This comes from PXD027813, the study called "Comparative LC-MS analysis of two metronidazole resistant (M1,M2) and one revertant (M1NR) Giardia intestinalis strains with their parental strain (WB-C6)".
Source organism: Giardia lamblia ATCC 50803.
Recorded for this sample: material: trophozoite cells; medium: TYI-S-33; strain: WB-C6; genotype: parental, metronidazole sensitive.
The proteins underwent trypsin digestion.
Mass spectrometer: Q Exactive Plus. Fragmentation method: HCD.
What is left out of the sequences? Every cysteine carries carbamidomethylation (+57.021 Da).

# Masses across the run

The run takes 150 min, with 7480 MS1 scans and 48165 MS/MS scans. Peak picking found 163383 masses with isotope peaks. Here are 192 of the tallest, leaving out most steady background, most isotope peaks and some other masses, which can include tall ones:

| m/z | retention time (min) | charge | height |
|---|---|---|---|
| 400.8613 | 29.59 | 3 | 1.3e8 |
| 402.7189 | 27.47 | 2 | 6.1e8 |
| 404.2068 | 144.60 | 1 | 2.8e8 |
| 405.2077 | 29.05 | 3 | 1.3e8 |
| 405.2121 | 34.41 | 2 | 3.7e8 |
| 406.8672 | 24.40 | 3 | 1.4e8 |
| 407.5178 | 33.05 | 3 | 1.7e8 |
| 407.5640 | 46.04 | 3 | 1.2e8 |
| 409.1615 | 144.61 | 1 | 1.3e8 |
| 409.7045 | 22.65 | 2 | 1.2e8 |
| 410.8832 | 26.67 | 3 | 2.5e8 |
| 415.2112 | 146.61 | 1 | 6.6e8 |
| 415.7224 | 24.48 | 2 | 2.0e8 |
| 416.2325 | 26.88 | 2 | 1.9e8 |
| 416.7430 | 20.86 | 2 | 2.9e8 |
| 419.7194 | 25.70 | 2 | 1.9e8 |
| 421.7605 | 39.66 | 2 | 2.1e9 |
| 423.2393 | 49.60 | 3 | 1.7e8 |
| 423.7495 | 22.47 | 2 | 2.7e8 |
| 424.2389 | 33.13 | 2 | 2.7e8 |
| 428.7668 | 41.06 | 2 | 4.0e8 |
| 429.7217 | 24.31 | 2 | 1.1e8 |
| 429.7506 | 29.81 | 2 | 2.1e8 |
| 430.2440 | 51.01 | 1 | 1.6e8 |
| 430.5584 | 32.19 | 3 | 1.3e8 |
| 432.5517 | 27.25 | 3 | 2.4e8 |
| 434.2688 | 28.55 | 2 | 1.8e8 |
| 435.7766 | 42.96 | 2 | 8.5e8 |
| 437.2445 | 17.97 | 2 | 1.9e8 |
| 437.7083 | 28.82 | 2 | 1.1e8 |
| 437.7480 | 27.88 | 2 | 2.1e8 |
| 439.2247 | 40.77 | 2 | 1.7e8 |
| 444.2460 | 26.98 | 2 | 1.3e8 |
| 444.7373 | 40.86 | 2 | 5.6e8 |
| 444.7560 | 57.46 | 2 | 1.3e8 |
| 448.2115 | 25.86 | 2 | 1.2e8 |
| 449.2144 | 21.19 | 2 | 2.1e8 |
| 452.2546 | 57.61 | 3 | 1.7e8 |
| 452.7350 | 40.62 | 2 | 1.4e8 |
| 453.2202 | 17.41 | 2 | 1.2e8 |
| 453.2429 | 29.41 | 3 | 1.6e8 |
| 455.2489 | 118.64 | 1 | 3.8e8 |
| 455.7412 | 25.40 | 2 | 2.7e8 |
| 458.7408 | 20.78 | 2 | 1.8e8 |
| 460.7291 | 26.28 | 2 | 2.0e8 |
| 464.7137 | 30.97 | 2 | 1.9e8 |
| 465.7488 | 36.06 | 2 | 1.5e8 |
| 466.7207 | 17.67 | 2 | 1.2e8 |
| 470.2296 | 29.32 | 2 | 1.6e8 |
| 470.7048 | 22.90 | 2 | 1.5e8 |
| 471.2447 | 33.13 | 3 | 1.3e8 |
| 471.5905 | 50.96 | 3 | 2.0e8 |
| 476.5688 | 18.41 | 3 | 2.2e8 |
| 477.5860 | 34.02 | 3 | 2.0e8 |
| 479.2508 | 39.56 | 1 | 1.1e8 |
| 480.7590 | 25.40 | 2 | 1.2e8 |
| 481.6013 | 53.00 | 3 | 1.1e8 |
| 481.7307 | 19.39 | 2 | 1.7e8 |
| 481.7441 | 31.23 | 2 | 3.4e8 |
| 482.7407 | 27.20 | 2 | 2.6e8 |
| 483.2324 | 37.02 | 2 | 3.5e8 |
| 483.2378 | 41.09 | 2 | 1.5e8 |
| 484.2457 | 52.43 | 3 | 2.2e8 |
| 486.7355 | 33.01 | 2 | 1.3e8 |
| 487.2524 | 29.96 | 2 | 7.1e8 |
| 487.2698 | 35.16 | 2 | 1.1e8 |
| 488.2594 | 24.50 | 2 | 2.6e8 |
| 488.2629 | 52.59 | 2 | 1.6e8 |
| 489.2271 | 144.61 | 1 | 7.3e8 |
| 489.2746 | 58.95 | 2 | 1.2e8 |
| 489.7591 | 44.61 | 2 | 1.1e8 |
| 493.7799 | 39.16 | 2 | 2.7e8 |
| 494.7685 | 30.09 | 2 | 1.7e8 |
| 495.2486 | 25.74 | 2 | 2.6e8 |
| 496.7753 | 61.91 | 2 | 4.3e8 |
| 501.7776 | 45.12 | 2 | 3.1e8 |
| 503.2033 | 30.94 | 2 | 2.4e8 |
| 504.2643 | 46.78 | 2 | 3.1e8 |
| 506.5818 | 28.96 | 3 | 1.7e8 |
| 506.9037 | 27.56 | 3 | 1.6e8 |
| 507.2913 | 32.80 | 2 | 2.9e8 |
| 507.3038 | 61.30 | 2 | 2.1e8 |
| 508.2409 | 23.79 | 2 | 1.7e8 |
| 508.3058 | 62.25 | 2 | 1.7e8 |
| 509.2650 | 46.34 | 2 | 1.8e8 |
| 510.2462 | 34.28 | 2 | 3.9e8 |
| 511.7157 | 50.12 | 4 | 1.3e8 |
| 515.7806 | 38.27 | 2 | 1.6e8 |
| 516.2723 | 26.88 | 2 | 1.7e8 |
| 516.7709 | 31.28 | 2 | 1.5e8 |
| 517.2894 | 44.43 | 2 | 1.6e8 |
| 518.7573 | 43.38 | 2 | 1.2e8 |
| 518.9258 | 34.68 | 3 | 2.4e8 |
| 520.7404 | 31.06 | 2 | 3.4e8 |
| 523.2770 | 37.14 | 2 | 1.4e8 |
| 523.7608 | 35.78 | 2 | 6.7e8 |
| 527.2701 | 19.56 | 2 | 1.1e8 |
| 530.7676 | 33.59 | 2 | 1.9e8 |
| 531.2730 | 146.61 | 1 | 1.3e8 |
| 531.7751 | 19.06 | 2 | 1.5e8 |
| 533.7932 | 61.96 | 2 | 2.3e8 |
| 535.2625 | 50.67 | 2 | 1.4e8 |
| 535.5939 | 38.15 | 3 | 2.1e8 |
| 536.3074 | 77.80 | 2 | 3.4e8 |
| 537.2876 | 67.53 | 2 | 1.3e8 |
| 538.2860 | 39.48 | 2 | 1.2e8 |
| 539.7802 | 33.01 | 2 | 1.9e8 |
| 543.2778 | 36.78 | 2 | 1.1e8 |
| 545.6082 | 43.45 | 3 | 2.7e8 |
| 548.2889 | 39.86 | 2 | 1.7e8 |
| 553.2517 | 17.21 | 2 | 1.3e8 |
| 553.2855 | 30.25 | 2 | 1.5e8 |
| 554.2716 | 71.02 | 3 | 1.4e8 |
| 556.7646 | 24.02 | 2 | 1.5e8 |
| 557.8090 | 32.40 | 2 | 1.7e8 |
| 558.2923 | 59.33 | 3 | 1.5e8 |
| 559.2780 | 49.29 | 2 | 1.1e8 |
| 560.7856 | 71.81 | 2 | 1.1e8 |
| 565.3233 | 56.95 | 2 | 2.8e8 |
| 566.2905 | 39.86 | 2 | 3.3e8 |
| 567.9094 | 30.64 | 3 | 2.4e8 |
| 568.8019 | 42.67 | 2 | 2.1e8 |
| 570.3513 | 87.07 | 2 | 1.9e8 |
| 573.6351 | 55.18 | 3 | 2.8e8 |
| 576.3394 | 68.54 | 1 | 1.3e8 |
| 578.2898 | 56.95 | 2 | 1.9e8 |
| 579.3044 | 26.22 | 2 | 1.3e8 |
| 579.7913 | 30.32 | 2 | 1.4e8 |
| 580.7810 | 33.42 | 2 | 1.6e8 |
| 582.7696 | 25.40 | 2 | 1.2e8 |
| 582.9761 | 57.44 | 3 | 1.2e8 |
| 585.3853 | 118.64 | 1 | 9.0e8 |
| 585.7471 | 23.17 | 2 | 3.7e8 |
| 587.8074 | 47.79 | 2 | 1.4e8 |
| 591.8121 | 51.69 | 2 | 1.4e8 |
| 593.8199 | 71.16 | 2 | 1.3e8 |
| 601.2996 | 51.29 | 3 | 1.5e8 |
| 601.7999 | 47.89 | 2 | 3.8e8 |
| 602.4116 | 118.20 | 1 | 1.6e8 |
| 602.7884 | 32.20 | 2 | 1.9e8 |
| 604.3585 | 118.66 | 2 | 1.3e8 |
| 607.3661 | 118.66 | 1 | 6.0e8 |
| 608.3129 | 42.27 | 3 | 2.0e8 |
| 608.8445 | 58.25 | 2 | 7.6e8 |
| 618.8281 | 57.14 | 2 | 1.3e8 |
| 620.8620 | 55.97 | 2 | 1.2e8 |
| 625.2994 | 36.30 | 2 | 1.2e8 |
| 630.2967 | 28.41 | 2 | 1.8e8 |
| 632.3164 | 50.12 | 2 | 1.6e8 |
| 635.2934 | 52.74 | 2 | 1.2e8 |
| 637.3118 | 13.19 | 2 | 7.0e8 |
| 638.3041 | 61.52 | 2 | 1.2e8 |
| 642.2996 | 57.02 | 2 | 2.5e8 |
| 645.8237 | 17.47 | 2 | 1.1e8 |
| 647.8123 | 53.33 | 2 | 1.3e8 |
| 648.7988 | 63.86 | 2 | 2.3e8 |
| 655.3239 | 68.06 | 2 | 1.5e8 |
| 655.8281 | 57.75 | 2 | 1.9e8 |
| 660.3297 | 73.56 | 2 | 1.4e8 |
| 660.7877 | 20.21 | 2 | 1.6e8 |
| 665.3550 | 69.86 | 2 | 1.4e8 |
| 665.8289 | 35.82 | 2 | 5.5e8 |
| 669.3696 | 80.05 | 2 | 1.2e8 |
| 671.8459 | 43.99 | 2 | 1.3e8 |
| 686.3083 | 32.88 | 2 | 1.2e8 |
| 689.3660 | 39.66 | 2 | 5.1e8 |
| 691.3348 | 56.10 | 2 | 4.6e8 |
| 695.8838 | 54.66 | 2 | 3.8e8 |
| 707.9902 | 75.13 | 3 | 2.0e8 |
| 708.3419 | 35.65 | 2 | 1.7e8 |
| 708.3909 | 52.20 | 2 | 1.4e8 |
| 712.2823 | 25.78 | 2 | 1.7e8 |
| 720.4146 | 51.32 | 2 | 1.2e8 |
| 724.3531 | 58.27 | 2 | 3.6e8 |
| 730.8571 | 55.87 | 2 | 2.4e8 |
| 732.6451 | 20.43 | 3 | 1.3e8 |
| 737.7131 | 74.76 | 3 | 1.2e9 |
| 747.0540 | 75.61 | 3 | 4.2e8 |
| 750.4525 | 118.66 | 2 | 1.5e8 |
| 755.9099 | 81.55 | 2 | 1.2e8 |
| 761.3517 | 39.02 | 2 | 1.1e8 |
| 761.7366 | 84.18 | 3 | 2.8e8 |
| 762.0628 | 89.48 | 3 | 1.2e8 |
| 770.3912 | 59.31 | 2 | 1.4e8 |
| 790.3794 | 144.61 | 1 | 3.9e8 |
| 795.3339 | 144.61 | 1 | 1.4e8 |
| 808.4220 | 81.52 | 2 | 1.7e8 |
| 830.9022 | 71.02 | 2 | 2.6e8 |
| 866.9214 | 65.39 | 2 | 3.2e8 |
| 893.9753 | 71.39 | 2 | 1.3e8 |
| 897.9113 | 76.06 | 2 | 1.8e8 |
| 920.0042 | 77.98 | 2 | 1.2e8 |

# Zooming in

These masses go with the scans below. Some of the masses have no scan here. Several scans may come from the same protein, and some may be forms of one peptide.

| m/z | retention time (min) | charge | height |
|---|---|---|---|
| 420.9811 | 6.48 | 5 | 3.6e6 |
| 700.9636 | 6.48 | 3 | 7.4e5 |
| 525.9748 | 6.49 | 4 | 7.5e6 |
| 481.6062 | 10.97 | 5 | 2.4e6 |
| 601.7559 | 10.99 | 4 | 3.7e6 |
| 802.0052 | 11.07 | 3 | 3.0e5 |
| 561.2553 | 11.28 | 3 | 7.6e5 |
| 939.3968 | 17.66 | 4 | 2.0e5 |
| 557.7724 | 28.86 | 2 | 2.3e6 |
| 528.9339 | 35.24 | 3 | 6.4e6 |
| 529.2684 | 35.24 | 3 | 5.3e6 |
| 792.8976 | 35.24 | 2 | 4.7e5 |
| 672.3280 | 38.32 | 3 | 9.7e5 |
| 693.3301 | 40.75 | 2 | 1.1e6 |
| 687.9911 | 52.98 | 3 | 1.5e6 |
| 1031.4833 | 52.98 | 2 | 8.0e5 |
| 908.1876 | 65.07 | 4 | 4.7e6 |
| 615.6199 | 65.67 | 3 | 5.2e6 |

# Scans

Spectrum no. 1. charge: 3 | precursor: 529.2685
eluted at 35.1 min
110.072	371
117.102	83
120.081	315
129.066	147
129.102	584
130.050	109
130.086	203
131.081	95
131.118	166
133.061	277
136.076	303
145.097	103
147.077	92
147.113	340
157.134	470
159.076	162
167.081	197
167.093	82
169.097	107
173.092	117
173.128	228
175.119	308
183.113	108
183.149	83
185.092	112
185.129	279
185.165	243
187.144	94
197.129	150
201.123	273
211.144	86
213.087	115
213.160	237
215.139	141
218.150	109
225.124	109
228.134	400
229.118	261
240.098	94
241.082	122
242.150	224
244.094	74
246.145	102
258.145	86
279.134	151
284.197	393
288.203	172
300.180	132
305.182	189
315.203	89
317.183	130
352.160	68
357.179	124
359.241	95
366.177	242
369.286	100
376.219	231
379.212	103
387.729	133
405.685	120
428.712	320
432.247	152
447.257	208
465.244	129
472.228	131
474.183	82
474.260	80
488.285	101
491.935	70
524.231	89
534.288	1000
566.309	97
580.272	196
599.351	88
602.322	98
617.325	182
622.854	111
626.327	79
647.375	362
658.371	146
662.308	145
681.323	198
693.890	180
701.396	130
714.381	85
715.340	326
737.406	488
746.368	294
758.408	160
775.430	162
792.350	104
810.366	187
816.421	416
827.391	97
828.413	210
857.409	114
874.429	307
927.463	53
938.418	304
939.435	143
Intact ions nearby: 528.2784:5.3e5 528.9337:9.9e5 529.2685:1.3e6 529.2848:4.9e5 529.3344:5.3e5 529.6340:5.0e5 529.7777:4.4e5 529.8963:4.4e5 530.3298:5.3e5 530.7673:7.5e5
Fragment annotation:
- 110.072: H immonium
- 129.102: y1-H2O
- 130.086: y1-NH3
- 147.113: y1
- 201.123: a2
- 218.150: y2
- 229.118: b2
- 305.182: y3
- 352.160: internal HVD
- 366.177: b3
- 376.219: y4
- 379.212: y8-H2O^2+
- 405.685: b7^2+
- 447.257: y5
- 465.244: b4
- 474.183: internal DTEQ
- 534.288: y6
- 580.272: b5
- 647.375: y7
- 681.323: b6
- 758.408: y8-NH3
- 775.430: y8
- 792.350: b7-H2O
- 810.366: b7
- 938.418: b8
Top candidate: VEHVDTEQLSAASAK with an M+1 precursor, 0.99
Protein: Uncharacterized protein (GL50803_0017055, A8BNT2)

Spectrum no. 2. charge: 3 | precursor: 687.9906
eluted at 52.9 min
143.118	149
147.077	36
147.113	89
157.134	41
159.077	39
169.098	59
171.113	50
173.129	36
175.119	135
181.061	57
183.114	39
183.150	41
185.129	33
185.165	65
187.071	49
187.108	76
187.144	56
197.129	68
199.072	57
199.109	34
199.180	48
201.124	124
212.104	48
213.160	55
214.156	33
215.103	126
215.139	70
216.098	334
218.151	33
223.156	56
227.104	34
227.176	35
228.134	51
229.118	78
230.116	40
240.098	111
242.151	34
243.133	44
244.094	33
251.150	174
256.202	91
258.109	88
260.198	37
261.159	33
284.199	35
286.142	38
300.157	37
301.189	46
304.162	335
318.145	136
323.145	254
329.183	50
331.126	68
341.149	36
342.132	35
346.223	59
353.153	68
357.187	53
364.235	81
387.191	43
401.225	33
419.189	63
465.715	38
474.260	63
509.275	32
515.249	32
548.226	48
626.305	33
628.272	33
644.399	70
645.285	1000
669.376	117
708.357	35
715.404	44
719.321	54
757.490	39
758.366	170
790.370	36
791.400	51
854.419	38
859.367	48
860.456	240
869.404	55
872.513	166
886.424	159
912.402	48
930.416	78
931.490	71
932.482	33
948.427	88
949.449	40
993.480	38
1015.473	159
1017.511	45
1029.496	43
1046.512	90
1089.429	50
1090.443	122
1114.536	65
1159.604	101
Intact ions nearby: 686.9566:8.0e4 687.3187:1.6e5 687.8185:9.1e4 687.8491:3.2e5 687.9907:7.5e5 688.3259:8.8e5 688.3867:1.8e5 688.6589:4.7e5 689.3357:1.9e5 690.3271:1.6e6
Fragment annotation:
- 175.119: y1
- 187.108: a2
- 215.103: b2
- 300.157: internal AVE
- 304.162: y2
- 323.145: y5^2+
- 329.183: internal ASAV
- 342.132: internal PED
- 387.191: internal SAVE
- 419.189: y3
- 548.226: y4
- 645.285: y5
- 719.321: b7
- 758.366: y6
- 869.404: y7-NH3
- 886.424: y7
- 930.416: b10-H2O
- 948.427: b10
- 1015.473: y8
- 1114.536: y9
Top candidate: VDSSTTQASAVEQLPEDER, 0.99
Protein: Uncharacterized protein (GL50803_0017055, A8BNT2)

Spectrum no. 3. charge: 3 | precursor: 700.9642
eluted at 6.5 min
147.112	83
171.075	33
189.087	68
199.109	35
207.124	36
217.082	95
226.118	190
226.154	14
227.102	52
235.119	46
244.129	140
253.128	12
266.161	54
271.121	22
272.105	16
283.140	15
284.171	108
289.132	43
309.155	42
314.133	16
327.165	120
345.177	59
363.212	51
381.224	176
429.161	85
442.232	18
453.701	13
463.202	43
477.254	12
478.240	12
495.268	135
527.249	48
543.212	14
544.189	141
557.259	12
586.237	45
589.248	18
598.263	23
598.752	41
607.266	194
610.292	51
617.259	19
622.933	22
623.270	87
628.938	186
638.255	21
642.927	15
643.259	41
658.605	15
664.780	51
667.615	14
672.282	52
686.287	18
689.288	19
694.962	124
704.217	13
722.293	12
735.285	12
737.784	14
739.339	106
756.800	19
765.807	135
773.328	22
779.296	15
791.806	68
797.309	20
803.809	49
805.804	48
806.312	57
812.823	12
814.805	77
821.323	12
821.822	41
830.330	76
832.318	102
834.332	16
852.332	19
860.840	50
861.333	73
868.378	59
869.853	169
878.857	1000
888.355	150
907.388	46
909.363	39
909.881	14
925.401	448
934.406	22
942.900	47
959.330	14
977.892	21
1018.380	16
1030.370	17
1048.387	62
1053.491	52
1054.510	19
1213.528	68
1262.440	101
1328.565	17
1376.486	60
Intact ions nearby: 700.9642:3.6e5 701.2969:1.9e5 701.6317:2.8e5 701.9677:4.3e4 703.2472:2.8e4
Fragment annotation:
- 147.112: y1
- 189.087: a2
- 199.109: internal PE-CO
- 207.124: internal PH-CO
- 217.082: b2
- 226.154: internal KP
- 227.102: internal PE
- 235.119: internal PH
- 244.129: internal DK
- 266.161: y2-H2O
- 284.171: y2
- 289.132: internal CK
- 314.133: internal PES
- 327.165: b3-H2O
- 345.177: b3
- 363.212: y3-H2O
- 381.224: y3
- 429.161: internal PESD
- 442.232: b4
- 463.202: y8^2+
- 477.254: y4-H2O
- 478.240: y4-NH3
- 495.268: y4
- 527.249: y9^2+
- 544.189: internal PESDD
- 586.237: y15^3+
- 598.263: y10-H2O^2+
- 598.752: y10-NH3^2+
- 607.266: y10^2+
- 610.292: y5
- 617.259: b11^2+
- 628.938: y16^3+
- 664.780: y11^2+
- 694.962: p-H2O^3+
- 704.217: internal PESDDC
- 722.293: y12^2+
- 737.784: b13-NH3^2+
- 739.339: y6
- 756.800: y13-H2O^2+
- 765.807: y13^2+
- 773.328: b7
- 803.809: b14^2+
- 821.323: y14-H2O^2+
- 821.822: y14-NH3^2+
- 830.330: y14^2+
- 852.332: b15-NH3^2+
- 860.840: b15^2+
- 868.378: y7
- 869.853: y15-H2O^2+
- 878.857: y15^2+
- 888.355: b8
- 907.388: y8-H2O
- 909.363: b16^2+
- 925.401: y8
- 942.900: y16^2+
- 977.892: b17^2+
- 1030.370: b9-H2O
- 1048.387: b9
- 1053.491: y9
- 1213.528: y10
- 1328.565: y11
Top candidate: TDKPESDDCKGEEDNPHK, 0.99
Protein: Uncharacterized protein (GL50803_0017055, A8BNT2)

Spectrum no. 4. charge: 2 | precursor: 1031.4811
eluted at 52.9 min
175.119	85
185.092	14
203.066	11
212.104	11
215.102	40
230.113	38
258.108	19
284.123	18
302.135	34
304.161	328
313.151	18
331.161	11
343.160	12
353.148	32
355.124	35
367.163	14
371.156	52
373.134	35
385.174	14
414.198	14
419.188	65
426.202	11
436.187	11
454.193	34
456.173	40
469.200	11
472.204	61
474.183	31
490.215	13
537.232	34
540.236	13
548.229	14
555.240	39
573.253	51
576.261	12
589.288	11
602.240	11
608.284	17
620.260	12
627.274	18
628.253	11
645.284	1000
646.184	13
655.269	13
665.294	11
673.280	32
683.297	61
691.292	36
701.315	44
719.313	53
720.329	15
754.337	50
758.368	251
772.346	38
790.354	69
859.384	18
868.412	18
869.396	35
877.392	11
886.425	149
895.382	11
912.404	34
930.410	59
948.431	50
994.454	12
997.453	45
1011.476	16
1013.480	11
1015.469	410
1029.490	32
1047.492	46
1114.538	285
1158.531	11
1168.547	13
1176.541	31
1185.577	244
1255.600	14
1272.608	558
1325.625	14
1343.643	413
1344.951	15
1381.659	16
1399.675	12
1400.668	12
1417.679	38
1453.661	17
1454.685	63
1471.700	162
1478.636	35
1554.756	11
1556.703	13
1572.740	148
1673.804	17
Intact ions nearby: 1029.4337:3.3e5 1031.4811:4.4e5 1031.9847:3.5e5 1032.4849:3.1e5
The same neutral mass as scan 2, at another charge and at about the same time. Shared peaks include scan 2's y2, y3, y4, y5, y6, y7, y8 and y9.
Fragment annotation:
- 175.119: y1
- 203.066: internal DS
- 212.104: internal TQ-H2O
- 215.102: b2
- 230.113: internal TQ
- 258.108: internal EQ
- 284.123: b3-H2O
- 302.135: b3
- 304.161: y2
- 313.151: internal TTQ-H2O
- 331.161: internal TTQ
- 371.156: b4-H2O
- 419.188: y3
- 472.204: b5-H2O
- 490.215: b5
- 548.229: y4
- 573.253: b6-H2O
- 627.274: y5-H2O
- 628.253: y5-NH3
- 645.284: y5
- 701.315: b7-H2O
- 719.313: b7
- 758.368: y6
- 772.346: b8-H2O
- 790.354: b8
- 859.384: b9-H2O
- 868.412: y7-H2O
- 869.396: y7-NH3
- 877.392: b9
- 886.425: y7
- 930.410: b10-H2O
- 948.431: b10
- 997.453: y8-H2O
- 1015.469: y8
- 1029.490: b11-H2O
- 1047.492: b11
- 1114.538: y9
- 1158.531: b12-H2O
- 1168.547: y10-NH3
- 1176.541: b12
- 1185.577: y10
- 1272.608: y11
- 1325.625: y12-H2O
- 1343.643: y12
- 1399.675: b14-H2O
- 1400.668: b14-NH3
- 1417.679: b14
- 1454.685: y13-NH3
- 1471.700: y13
- 1554.756: y14-H2O
- 1572.740: y14
- 1673.804: y15
Top candidate: VDSSTTQASAVEQLPEDER, 0.99
Protein: Uncharacterized protein (GL50803_0017055, A8BNT2)

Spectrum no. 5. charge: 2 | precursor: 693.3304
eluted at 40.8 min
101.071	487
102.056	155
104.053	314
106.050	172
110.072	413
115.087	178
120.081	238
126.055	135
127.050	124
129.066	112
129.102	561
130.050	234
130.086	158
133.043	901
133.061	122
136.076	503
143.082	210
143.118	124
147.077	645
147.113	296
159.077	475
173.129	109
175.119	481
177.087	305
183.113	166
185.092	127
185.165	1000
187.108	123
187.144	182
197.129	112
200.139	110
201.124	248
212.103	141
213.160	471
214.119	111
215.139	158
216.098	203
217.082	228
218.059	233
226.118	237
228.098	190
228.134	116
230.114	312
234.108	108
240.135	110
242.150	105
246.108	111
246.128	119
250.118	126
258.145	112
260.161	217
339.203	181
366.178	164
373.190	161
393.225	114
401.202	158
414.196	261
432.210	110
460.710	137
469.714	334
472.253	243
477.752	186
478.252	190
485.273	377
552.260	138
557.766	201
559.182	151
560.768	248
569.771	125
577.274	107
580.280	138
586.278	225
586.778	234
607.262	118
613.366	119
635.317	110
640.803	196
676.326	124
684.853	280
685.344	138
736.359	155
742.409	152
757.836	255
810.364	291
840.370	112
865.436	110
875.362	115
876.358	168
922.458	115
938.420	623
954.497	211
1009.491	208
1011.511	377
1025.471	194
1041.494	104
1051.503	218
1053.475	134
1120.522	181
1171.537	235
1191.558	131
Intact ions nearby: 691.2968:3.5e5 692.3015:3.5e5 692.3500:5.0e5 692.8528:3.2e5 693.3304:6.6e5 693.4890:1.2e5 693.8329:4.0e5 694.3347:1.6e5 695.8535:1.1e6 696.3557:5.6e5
Fragment annotation:
- 101.071: Q immonium
- 102.056: E immonium
- 106.050: y1
- 110.072: H immonium
- 159.077: y2-H2O
- 177.087: y2
- 201.124: a2
- 230.114: y3-H2O
- 366.178: b3
- 460.710: b8-H2O^2+
- 469.714: b8^2+
- 560.768: b10-H2O^2+
- 569.771: b10^2+
- 640.803: b12^2+
- 810.364: b7
- 938.420: b8
- 1051.503: b9
- 1120.522: b10-H2O
- 1191.558: b11-H2O
Top candidate: VEHVDTEQLSAAS, 0.99
Protein: Uncharacterized protein (GL50803_0017055, A8BNT2)

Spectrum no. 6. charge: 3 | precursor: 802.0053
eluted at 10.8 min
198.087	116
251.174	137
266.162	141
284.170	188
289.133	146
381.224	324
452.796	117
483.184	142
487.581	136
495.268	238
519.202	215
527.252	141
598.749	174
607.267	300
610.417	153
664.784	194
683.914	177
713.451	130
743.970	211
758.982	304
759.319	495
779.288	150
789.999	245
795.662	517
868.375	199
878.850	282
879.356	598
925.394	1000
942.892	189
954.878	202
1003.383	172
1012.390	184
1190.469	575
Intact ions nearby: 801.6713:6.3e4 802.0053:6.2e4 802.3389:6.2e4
Fragment annotation:
- 198.087: b3-H2O
- 266.162: y2-H2O
- 284.170: y2
- 289.133: internal CK
- 381.224: y3
- 495.268: y4
- 519.202: b6
- 527.252: y9^2+
- 598.749: y10-NH3^2+
- 607.267: y10^2+
- 664.784: y11^2+
- 758.982: y20^3+
- 759.319: b15-H2O^2+
- 795.662: p-H2O^3+
- 868.375: y7
- 878.850: y15^2+
- 879.356: y15^2+ isotope
- 925.394: y8
- 942.892: y16^2+
- 954.878: b18^2+
- 1003.383: b19-NH3^2+
- 1190.469: b12
Top candidate: GASSTDKPESDDCKGEEDNPHK with an M+1 precursor, 0.90
Protein: Uncharacterized protein (GL50803_0017055, A8BNT2)

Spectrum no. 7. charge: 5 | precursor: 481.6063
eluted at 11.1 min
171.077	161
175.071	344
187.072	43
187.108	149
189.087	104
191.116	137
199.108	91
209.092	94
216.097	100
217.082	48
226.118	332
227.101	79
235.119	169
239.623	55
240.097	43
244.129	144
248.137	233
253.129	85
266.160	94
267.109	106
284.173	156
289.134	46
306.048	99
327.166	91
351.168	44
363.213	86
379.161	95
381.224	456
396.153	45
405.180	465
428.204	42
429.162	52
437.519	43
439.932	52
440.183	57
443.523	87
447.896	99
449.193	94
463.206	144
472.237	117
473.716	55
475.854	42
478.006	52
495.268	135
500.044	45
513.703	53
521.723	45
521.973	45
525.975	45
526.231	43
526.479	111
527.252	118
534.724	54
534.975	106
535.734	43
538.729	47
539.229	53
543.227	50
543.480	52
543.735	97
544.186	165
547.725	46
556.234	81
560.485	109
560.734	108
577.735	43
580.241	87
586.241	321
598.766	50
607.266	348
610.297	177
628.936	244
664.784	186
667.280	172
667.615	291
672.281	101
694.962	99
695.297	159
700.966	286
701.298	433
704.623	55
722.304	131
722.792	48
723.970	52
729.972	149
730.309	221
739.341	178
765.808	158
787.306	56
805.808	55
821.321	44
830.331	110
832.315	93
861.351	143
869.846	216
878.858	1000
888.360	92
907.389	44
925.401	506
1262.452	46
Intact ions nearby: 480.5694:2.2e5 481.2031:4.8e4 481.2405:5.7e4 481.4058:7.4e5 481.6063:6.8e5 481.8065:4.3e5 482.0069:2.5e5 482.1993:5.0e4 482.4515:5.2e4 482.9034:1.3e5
Fragment annotation:
- 171.077: internal ST-H2O
- 175.071: internal SS
- 187.072: internal GE
- 189.087: internal ST
- 191.116: y3^2+
- 199.108: internal PE-CO
- 209.092: internal PE-H2O
- 216.097: b3
- 217.082: internal TD
- 227.101: internal PE
- 235.119: internal PH
- 239.623: y4-NH3^2+
- 244.129: internal DK
- 248.137: y4^2+
- 266.160: y2-H2O
- 284.173: y2
- 289.134: internal CK
- 363.213: y3-H2O
- 381.224: y3
- 405.180: y10^3+
- 429.162: internal PESD
- 443.523: y11^3+
- 463.206: y8^2+
- 478.006: p-NH3^5+
- 495.268: y4
- 527.252: y9^2+
- 544.186: internal PESDD
- 586.241: y15^3+
- 607.266: y10^2+
- 610.297: y5
- 628.936: y16^3+
- 664.784: y11^2+
- 667.280: y17^3+
- 667.615: y17^3+ isotope
- 700.966: y18^3+
- 701.298: y18^3+ isotope
- 729.972: y19^3+
- 730.309: y19^3+ isotope
- 739.341: y6
- 765.808: y13^2+
- 821.321: y14-H2O^2+
- 830.331: y14^2+
- 869.846: y15-H2O^2+
- 878.858: y15^2+
- 888.360: b17-H2O^2+
- 907.389: y8-H2O
- 925.401: y8
Top candidate: GASSTDKPESDDCKGEEDNPHK with an M+1 precursor, 0.99
Protein: Uncharacterized protein (GL50803_0017055, A8BNT2)

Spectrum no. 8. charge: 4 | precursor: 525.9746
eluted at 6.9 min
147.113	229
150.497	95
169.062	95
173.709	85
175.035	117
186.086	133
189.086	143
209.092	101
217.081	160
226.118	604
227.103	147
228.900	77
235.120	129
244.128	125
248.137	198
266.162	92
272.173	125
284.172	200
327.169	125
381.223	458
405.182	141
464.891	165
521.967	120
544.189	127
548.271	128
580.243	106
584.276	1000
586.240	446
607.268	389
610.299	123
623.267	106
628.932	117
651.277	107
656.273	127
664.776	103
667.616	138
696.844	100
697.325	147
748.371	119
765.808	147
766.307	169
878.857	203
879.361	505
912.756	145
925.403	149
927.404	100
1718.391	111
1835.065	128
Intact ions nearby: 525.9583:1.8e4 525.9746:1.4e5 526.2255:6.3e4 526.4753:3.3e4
Same neutral mass as scan 3, at another charge and at about the same time. Recurring here: scan 3's y5, y8, y10^2+, y11^2+, y13^2+, y15^2+, y15^3+ and y16^3+.
Fragment annotation:
- 147.113: y1
- 189.086: a2
- 209.092: internal PE-H2O
- 217.081: b2
- 227.103: internal PE
- 235.120: internal PH
- 244.128: internal DK
- 248.137: y4^2+
- 266.162: y2-H2O
- 284.172: y2
- 327.169: b3-H2O
- 381.223: y3
- 405.182: y10^3+
- 544.189: internal PESDD
- 586.240: y15^3+
- 607.268: y10^2+
- 610.299: y5
- 628.932: y16^3+
- 656.273: y11-NH3^2+
- 664.776: y11^2+
- 765.808: y13^2+
- 766.307: y13^2+ isotope
- 878.857: y15^2+
- 925.403: y8
Top candidate: TDKPESDDCKGEEDNPHK, 0.99
Protein: Uncharacterized protein (GL50803_0017055, A8BNT2)

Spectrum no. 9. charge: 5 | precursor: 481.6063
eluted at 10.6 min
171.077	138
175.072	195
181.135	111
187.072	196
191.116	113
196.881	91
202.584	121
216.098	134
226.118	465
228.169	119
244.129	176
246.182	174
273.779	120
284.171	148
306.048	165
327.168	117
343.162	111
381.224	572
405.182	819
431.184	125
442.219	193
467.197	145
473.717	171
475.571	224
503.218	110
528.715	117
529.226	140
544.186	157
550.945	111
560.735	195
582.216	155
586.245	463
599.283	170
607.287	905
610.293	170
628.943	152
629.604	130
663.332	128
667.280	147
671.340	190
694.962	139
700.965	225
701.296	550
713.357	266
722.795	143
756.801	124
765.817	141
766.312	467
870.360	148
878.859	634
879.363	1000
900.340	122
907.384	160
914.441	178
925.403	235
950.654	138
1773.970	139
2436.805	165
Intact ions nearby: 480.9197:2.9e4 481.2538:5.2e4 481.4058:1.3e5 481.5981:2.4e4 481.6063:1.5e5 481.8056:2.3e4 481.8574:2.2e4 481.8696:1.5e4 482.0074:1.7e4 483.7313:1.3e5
Fragment annotation:
- 191.116: y3^2+
- 216.098: b3
- 284.171: y2
- 381.224: y3
- 405.182: y10^3+
- 529.226: b11-H2O^2+
- 544.186: internal PESDD
- 586.245: y15^3+
- 610.293: y5
- 628.943: y16^3+
- 667.280: y17^3+
- 700.965: y18^3+
- 701.296: y18^3+ isotope
- 756.801: y13-H2O^2+
- 765.817: y13^2+
- 878.859: y15^2+
- 879.363: y15^2+ isotope
- 907.384: y8-H2O
- 925.403: y8
Top candidate: GASSTDKPESDDCKGEEDNPHK with an M+1 precursor, 0.99
Protein: Uncharacterized protein (GL50803_0017055, A8BNT2)

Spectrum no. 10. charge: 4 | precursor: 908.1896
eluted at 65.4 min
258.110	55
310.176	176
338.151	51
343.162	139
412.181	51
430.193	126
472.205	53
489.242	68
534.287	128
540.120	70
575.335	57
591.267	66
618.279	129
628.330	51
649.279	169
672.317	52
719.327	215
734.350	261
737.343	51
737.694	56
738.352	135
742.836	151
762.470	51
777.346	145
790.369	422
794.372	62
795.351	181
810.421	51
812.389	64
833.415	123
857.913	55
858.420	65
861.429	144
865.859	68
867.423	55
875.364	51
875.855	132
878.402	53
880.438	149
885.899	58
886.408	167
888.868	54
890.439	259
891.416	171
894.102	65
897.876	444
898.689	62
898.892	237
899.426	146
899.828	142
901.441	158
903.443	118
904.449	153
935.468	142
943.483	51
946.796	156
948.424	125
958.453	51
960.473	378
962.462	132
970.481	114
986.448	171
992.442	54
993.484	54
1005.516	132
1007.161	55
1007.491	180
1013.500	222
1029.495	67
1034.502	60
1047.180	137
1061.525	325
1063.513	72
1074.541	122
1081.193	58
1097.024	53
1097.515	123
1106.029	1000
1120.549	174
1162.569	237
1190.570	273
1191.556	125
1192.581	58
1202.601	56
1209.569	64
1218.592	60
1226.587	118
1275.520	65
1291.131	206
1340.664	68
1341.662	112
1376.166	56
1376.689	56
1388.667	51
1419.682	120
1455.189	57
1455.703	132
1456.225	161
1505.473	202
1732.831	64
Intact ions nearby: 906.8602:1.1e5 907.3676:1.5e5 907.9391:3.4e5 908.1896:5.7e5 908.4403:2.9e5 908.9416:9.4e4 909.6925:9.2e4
Fragment annotation:
- 472.205: b5-H2O
- 534.287: y6
- 591.267: b6
- 719.327: b7
- 734.350: y14-H2O^2+
- 737.694: y20^3+
- 790.369: b8
- 894.102: y24^3+
- 903.443: p-NH3^4+
- 935.468: y17^2+
- 946.796: y26^3+
- 948.424: b10
- 970.481: y27^3+
- 1005.516: y10
- 1029.495: b11-H2O
- 1063.513: b20-NH3^2+
- 1097.024: y20-H2O^2+
- 1097.515: y20-NH3^2+
- 1106.029: y20^2+
- 1120.549: y11
- 1162.569: y21^2+
- 1202.601: y12-NH3
- 1226.587: y22^2+
- 1291.131: y23^2+
- 1340.664: y24^2+
- 1376.166: y25^2+
- 1419.682: y26^2+
- 1455.189: y27^2+
- 1455.703: y27^2+ isotope
- 1732.831: b33-NH3^2+
Top candidate: VDSSTTQASAVEQLPEDERVEHVDTEQLSAASAK with an M+2 precursor, 0.90
Protein: Uncharacterized protein (GL50803_0017055, A8BNT2)

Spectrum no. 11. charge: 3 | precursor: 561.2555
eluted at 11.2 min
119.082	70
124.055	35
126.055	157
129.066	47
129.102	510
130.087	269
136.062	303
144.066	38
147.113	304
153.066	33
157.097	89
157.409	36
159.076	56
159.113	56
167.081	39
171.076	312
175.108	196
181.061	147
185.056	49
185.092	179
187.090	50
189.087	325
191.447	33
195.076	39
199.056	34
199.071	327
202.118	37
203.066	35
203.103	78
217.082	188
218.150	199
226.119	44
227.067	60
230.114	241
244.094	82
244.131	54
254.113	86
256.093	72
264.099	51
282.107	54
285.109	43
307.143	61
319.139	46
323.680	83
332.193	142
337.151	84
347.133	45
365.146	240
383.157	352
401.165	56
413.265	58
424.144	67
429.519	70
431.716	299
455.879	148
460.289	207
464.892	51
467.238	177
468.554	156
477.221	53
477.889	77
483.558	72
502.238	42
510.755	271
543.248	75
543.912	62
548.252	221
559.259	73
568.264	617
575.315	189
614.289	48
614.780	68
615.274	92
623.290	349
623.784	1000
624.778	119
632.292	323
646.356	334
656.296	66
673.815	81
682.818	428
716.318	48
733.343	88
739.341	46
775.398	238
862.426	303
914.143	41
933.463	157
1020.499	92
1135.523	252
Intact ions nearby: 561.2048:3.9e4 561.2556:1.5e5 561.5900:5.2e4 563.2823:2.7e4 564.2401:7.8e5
Fragment annotation:
- 129.102: y1-H2O
- 130.087: y1-NH3
- 147.113: y1
- 159.076: internal SA
- 175.108: internal TT-CO
- 185.056: internal DS-H2O
- 185.092: internal TT-H2O
- 189.087: a2
- 199.071: b2-H2O
- 202.118: internal TQ-CO
- 203.066: internal DS
- 203.103: internal TT
- 217.082: b2
- 218.150: y2
- 230.114: internal TQ
- 244.094: internal QD
- 244.131: internal DK
- 323.680: y6^2+
- 332.193: y3
- 401.165: b4-H2O
- 431.716: y8^2+
- 460.289: y4
- 467.238: y9^2+
- 502.238: y10-NH3^2+
- 510.755: y10^2+
- 559.259: y11-H2O^2+
- 568.264: y11^2+
- 575.315: y5
- 623.290: y12-H2O^2+
- 623.784: y12-NH3^2+
- 632.292: y12^2+
- 646.356: y6
- 673.815: y13-H2O^2+
- 682.818: y13^2+
- 733.343: y14^2+
- 775.398: y7
- 862.426: y8
- 933.463: y9
- 1020.499: y10
- 1135.523: y11
Top candidate: ESTTQDSASEADKNAK, 0.99
Protein: Uncharacterized protein (GL50803_0017055, A8BNT2)

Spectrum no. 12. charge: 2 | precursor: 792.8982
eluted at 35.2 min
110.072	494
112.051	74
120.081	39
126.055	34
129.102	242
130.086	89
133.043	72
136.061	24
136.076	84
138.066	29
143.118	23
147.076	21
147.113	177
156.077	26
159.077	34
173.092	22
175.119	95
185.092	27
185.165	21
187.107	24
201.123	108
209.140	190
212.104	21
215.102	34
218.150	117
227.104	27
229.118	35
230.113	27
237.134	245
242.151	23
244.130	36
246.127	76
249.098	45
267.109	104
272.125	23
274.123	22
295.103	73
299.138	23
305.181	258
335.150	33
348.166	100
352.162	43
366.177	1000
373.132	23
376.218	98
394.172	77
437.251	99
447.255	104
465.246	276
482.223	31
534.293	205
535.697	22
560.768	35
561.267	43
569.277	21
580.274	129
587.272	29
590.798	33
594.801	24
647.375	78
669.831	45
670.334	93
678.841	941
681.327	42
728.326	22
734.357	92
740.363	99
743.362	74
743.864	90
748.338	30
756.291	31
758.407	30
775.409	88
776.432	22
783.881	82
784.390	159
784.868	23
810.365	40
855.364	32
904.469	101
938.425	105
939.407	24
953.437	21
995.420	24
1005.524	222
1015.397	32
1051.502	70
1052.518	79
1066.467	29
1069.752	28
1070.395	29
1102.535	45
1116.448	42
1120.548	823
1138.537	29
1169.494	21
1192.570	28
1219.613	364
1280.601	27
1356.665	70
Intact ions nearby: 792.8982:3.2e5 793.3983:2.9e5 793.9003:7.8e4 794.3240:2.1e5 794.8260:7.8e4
Relative to scan 5, the neutral mass is about 199.14 Da heavier. Recurring here: scan 5's b3, b7, b8 and b9. Moved by the same mass: scan 5's y1 to 305.181 (y3 here), y2 to 376.218 (y4 here).
Fragment annotation:
- 110.072: H immonium
- 129.102: y1-H2O
- 130.086: y1-NH3
- 147.113: y1
- 159.077: internal SA
- 187.107: internal VD-CO
- 201.123: a2
- 209.140: internal HV-CO
- 212.104: internal SAA-H2O
- 215.102: internal VD
- 218.150: y2
- 229.118: b2
- 230.113: internal SAA
- 237.134: internal HV
- 242.151: internal QL
- 249.098: internal EH-H2O
- 267.109: internal EH
- 305.181: y3
- 348.166: b3-H2O
- 352.162: internal HVD
- 366.177: b3
- 376.218: y4
- 437.251: a4
- 447.255: y5
- 465.246: b4
- 534.293: y6
- 560.768: y11^2+
- 561.267: b10-NH3^2+
- 580.274: b5
- 647.375: y7
- 669.831: y13-H2O^2+
- 670.334: y13-NH3^2+
- 678.841: y13^2+
- 681.327: b6
- 734.357: y14-H2O^2+
- 743.362: y14^2+
- 743.864: y14^2+ isotope
- 758.407: y8-NH3
- 783.881: p-H2O^2+
- 784.390: p-NH3^2+
- 810.365: b7
- 904.469: y9
- 938.425: b8
- 1005.524: y10
- 1051.502: b9
- 1102.535: y11-H2O
- 1120.548: y11
- 1138.537: b10
- 1219.613: y12
- 1280.601: b12
- 1356.665: y13
Top candidate: VEHVDTEQLSAASAK, 0.99
Protein: Uncharacterized protein (GL50803_0017055, A8BNT2)

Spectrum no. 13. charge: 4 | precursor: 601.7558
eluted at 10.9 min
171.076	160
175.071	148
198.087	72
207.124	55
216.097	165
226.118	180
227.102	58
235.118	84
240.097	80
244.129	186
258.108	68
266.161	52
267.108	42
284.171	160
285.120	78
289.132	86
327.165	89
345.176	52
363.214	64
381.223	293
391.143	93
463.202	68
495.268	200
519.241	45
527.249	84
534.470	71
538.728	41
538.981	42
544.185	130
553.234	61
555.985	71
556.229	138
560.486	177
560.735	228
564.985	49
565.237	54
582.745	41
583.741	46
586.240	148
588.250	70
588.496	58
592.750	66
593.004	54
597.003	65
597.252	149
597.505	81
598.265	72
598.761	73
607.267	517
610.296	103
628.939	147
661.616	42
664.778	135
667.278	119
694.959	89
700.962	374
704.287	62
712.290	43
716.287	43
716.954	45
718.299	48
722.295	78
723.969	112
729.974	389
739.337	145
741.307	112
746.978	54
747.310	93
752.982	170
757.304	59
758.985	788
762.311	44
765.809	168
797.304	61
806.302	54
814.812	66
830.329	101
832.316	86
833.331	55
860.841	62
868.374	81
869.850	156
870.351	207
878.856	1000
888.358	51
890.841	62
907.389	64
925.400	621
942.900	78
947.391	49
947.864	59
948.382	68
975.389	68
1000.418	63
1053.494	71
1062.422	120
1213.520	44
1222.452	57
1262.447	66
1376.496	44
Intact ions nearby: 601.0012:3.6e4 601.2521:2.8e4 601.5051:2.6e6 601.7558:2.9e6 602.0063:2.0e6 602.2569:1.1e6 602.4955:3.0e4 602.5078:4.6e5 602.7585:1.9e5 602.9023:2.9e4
Fragment annotation:
- 175.071: internal SS
- 198.087: b3-H2O
- 207.124: internal PH-CO
- 216.097: b3
- 227.102: internal PE
- 235.118: internal PH
- 244.129: internal DK
- 266.161: y2-H2O
- 284.171: y2
- 285.120: b4-H2O
- 289.132: internal CK
- 327.165: internal TDK-H2O
- 345.176: internal TDK
- 363.214: y3-H2O
- 381.223: y3
- 391.143: internal SSTD
- 463.202: y8^2+
- 495.268: y4
- 527.249: y9^2+
- 544.185: internal PESDD
- 586.240: y15^3+
- 597.003: p-H2O^4+
- 597.252: p-NH3^4+
- 597.505: p-NH3^4+ isotope
- 598.265: y10-H2O^2+
- 598.761: y10-H2O^2+ isotope
- 607.267: y10^2+
- 610.296: y5
- 628.939: y16^3+
- 664.778: y11^2+
- 667.278: y17^3+
- 700.962: y18^3+
- 722.295: y12^2+
- 729.974: y19^3+
- 739.337: y6
- 757.304: y13-NH3^2+
- 758.985: y20^3+
- 765.809: y13^2+
- 830.329: y14^2+
- 868.374: y7
- 869.850: y15-H2O^2+
- 870.351: y15-NH3^2+
- 878.856: y15^2+
- 888.358: b17-H2O^2+
- 907.389: y8-H2O
- 925.400: y8
- 942.900: y16^2+
- 1000.418: y17^2+
- 1053.494: y9
- 1213.520: y10
Top candidate: GASSTDKPESDDCKGEEDNPHK with an M+1 precursor, 0.99
Protein: Uncharacterized protein (GL50803_0017055, A8BNT2)

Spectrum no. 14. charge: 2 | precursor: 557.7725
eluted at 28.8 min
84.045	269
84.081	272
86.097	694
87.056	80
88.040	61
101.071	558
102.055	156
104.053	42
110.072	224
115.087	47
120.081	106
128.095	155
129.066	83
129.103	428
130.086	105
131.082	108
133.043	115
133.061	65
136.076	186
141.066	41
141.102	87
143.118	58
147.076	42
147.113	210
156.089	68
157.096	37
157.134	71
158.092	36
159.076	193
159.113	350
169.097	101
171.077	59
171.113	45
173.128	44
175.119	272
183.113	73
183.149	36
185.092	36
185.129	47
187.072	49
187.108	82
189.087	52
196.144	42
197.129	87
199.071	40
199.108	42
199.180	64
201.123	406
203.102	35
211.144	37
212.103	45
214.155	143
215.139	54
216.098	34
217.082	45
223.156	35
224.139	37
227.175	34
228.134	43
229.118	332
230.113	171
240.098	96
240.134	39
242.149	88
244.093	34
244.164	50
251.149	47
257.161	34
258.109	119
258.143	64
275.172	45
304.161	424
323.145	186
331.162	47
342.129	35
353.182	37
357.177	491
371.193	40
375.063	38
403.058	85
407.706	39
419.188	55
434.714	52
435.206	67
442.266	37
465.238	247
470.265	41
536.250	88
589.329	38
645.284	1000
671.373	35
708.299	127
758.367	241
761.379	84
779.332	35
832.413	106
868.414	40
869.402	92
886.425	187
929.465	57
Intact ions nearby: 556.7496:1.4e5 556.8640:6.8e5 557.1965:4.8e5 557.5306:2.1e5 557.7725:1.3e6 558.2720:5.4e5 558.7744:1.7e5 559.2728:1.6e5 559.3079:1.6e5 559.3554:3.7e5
Against scan 4, the neutral mass is about 947.42 Da lighter. Shared peaks include scan 4's y1, y2, y3, y5, y6 and y7. Shifted by that mass: scan 4's b12 to 229.118 (b2 here), b14 to 470.265 (b4 here).
Fragment annotation:
- 84.045: E-H2O immonium
- 86.097: L/I immonium
- 88.040: D immonium
- 101.071: Q immonium
- 102.055: E immonium
- 158.092: y1-NH3
- 175.119: y1
- 201.123: a2
- 229.118: b2
- 304.161: y2
- 323.145: y5^2+
- 342.129: internal PED
- 353.182: internal EQL-H2O
- 357.177: b3
- 371.193: internal EQL
- 419.188: y3
- 434.714: y7-H2O^2+
- 435.206: y7-NH3^2+
- 442.266: a4
- 470.265: b4
- 645.284: y5
- 758.367: y6
- 868.414: y7-H2O
- 869.402: y7-NH3
- 886.425: y7
Top candidate: VEQLPEDER, 0.99
Protein: Uncharacterized protein (GL50803_0017055, A8BNT2)

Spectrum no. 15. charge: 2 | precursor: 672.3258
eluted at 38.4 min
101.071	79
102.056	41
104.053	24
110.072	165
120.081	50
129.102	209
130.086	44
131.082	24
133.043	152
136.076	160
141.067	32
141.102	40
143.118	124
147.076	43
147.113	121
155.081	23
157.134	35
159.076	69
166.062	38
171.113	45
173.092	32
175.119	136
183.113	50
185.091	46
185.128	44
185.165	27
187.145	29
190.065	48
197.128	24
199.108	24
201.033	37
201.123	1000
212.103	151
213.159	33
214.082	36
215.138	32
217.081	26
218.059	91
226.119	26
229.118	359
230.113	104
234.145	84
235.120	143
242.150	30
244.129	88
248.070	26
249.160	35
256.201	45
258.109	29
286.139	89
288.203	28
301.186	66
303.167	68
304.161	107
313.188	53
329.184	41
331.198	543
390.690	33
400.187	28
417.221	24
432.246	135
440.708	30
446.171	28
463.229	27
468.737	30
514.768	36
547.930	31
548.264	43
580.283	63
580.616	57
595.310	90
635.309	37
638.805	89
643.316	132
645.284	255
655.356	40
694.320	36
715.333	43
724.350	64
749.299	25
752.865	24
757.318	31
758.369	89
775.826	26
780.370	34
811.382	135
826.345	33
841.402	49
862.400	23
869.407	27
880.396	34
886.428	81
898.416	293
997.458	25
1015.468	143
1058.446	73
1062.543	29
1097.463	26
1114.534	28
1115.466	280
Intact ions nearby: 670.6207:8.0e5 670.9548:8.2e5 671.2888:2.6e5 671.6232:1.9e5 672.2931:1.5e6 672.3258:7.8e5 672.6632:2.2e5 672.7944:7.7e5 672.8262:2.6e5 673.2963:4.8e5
Relative to scan 14, the neutral mass is about 229.11 Da heavier. The peaks in common include scan 14's y1, y2, y5, y6 and y7.
Fragment annotation:
- 101.071: Q immonium
- 102.056: E immonium
- 131.082: a2
- 141.067: b2-H2O
- 159.076: b2
- 175.119: y1
- 212.103: b3-H2O
- 230.113: b3
- 301.186: a4
- 304.161: y2
- 329.184: b4
- 645.284: y5
- 758.369: y6
- 869.407: y7-NH3
- 886.428: y7
- 997.458: y8-H2O
- 1015.468: y8
- 1114.534: y9
Top candidate: ASAVEQLPEDER, 0.99
Protein: Uncharacterized protein (GL50803_0017055, A8BNT2)

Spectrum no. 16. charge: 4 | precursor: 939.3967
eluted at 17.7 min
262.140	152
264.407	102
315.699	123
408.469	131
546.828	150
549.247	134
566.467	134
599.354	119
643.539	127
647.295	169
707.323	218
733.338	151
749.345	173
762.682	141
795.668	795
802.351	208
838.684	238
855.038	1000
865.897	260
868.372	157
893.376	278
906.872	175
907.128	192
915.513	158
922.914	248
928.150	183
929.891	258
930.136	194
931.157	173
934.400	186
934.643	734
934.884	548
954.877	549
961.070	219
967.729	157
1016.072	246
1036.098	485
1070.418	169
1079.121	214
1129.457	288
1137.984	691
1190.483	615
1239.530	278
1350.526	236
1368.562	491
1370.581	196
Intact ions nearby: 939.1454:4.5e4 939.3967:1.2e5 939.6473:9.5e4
Fragment annotation:
- 262.140: y2
- 549.247: y5
- 647.295: b7
- 707.323: y7
- 795.668: b22^3+
- 838.684: b23^3+
- 855.038: y23^3+
- 865.897: y16^2+
- 893.376: y24^3+
- 922.914: y17^2+
- 934.400: p-H2O^4+
- 934.643: p-NH3^4+
- 954.877: b18^2+
- 1016.072: b28^3+
- 1036.098: y28^3+
- 1129.457: y21-NH3^2+
- 1137.984: y21^2+
- 1190.483: b12
- 1239.530: y12
- 1350.526: b13
- 1368.562: y13
Top candidate: GASSTDKPESDDCKGEEDNPHKESTTQDSASEADK with an M+2 precursor, 0.90
Protein: Uncharacterized protein (GL50803_0017055, A8BNT2)

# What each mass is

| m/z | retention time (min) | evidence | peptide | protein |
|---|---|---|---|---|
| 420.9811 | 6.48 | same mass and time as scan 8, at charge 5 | TDKPESDDCKGEEDNPHK | Uncharacterized protein (A8BNT2) |
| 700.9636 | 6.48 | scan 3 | TDKPESDDCKGEEDNPHK | Uncharacterized protein (A8BNT2) |
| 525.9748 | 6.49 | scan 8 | TDKPESDDCKGEEDNPHK | Uncharacterized protein (A8BNT2) |
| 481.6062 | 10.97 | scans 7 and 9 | GASSTDKPESDDCKGEEDNPHK with an M+1 precursor | Uncharacterized protein (A8BNT2) |
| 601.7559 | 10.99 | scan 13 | GASSTDKPESDDCKGEEDNPHK with an M+1 precursor | Uncharacterized protein (A8BNT2) |
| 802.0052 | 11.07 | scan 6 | GASSTDKPESDDCKGEEDNPHK with an M+1 precursor | Uncharacterized protein (A8BNT2) |
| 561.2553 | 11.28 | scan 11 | ESTTQDSASEADKNAK | Uncharacterized protein (A8BNT2) |
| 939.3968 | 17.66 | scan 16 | GASSTDKPESDDCKGEEDNPHKESTTQDSASEADK with an M+2 precursor | Uncharacterized protein (A8BNT2) |
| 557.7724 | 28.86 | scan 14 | VEQLPEDER | Uncharacterized protein (A8BNT2) |
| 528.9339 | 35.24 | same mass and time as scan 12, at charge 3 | VEHVDTEQLSAASAK | Uncharacterized protein (A8BNT2) |
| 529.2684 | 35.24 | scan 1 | VEHVDTEQLSAASAK with an M+1 precursor | Uncharacterized protein (A8BNT2) |
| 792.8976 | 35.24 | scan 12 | VEHVDTEQLSAASAK | Uncharacterized protein (A8BNT2) |
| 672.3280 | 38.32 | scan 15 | ASAVEQLPEDER | Uncharacterized protein (A8BNT2) |
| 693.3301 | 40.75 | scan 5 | VEHVDTEQLSAAS | Uncharacterized protein (A8BNT2) |
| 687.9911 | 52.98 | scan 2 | VDSSTTQASAVEQLPEDER | Uncharacterized protein (A8BNT2) |
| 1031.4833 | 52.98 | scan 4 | VDSSTTQASAVEQLPEDER | Uncharacterized protein (A8BNT2) |
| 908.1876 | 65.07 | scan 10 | VDSSTTQASAVEQLPEDERVEHVDTEQLSAASAK with an M+2 precursor | Uncharacterized protein (A8BNT2) |
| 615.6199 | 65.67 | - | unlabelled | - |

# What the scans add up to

- Scans 1, 2, 3, 4, 5, 6, 7, 8, 9, 10, 11, 12, 13, 14, 15 and 16: 10 peptides of Uncharacterized protein (GL50803_0017055, A8BNT2). These scans cover residues 2-35 and 43-80 of its 554 residues.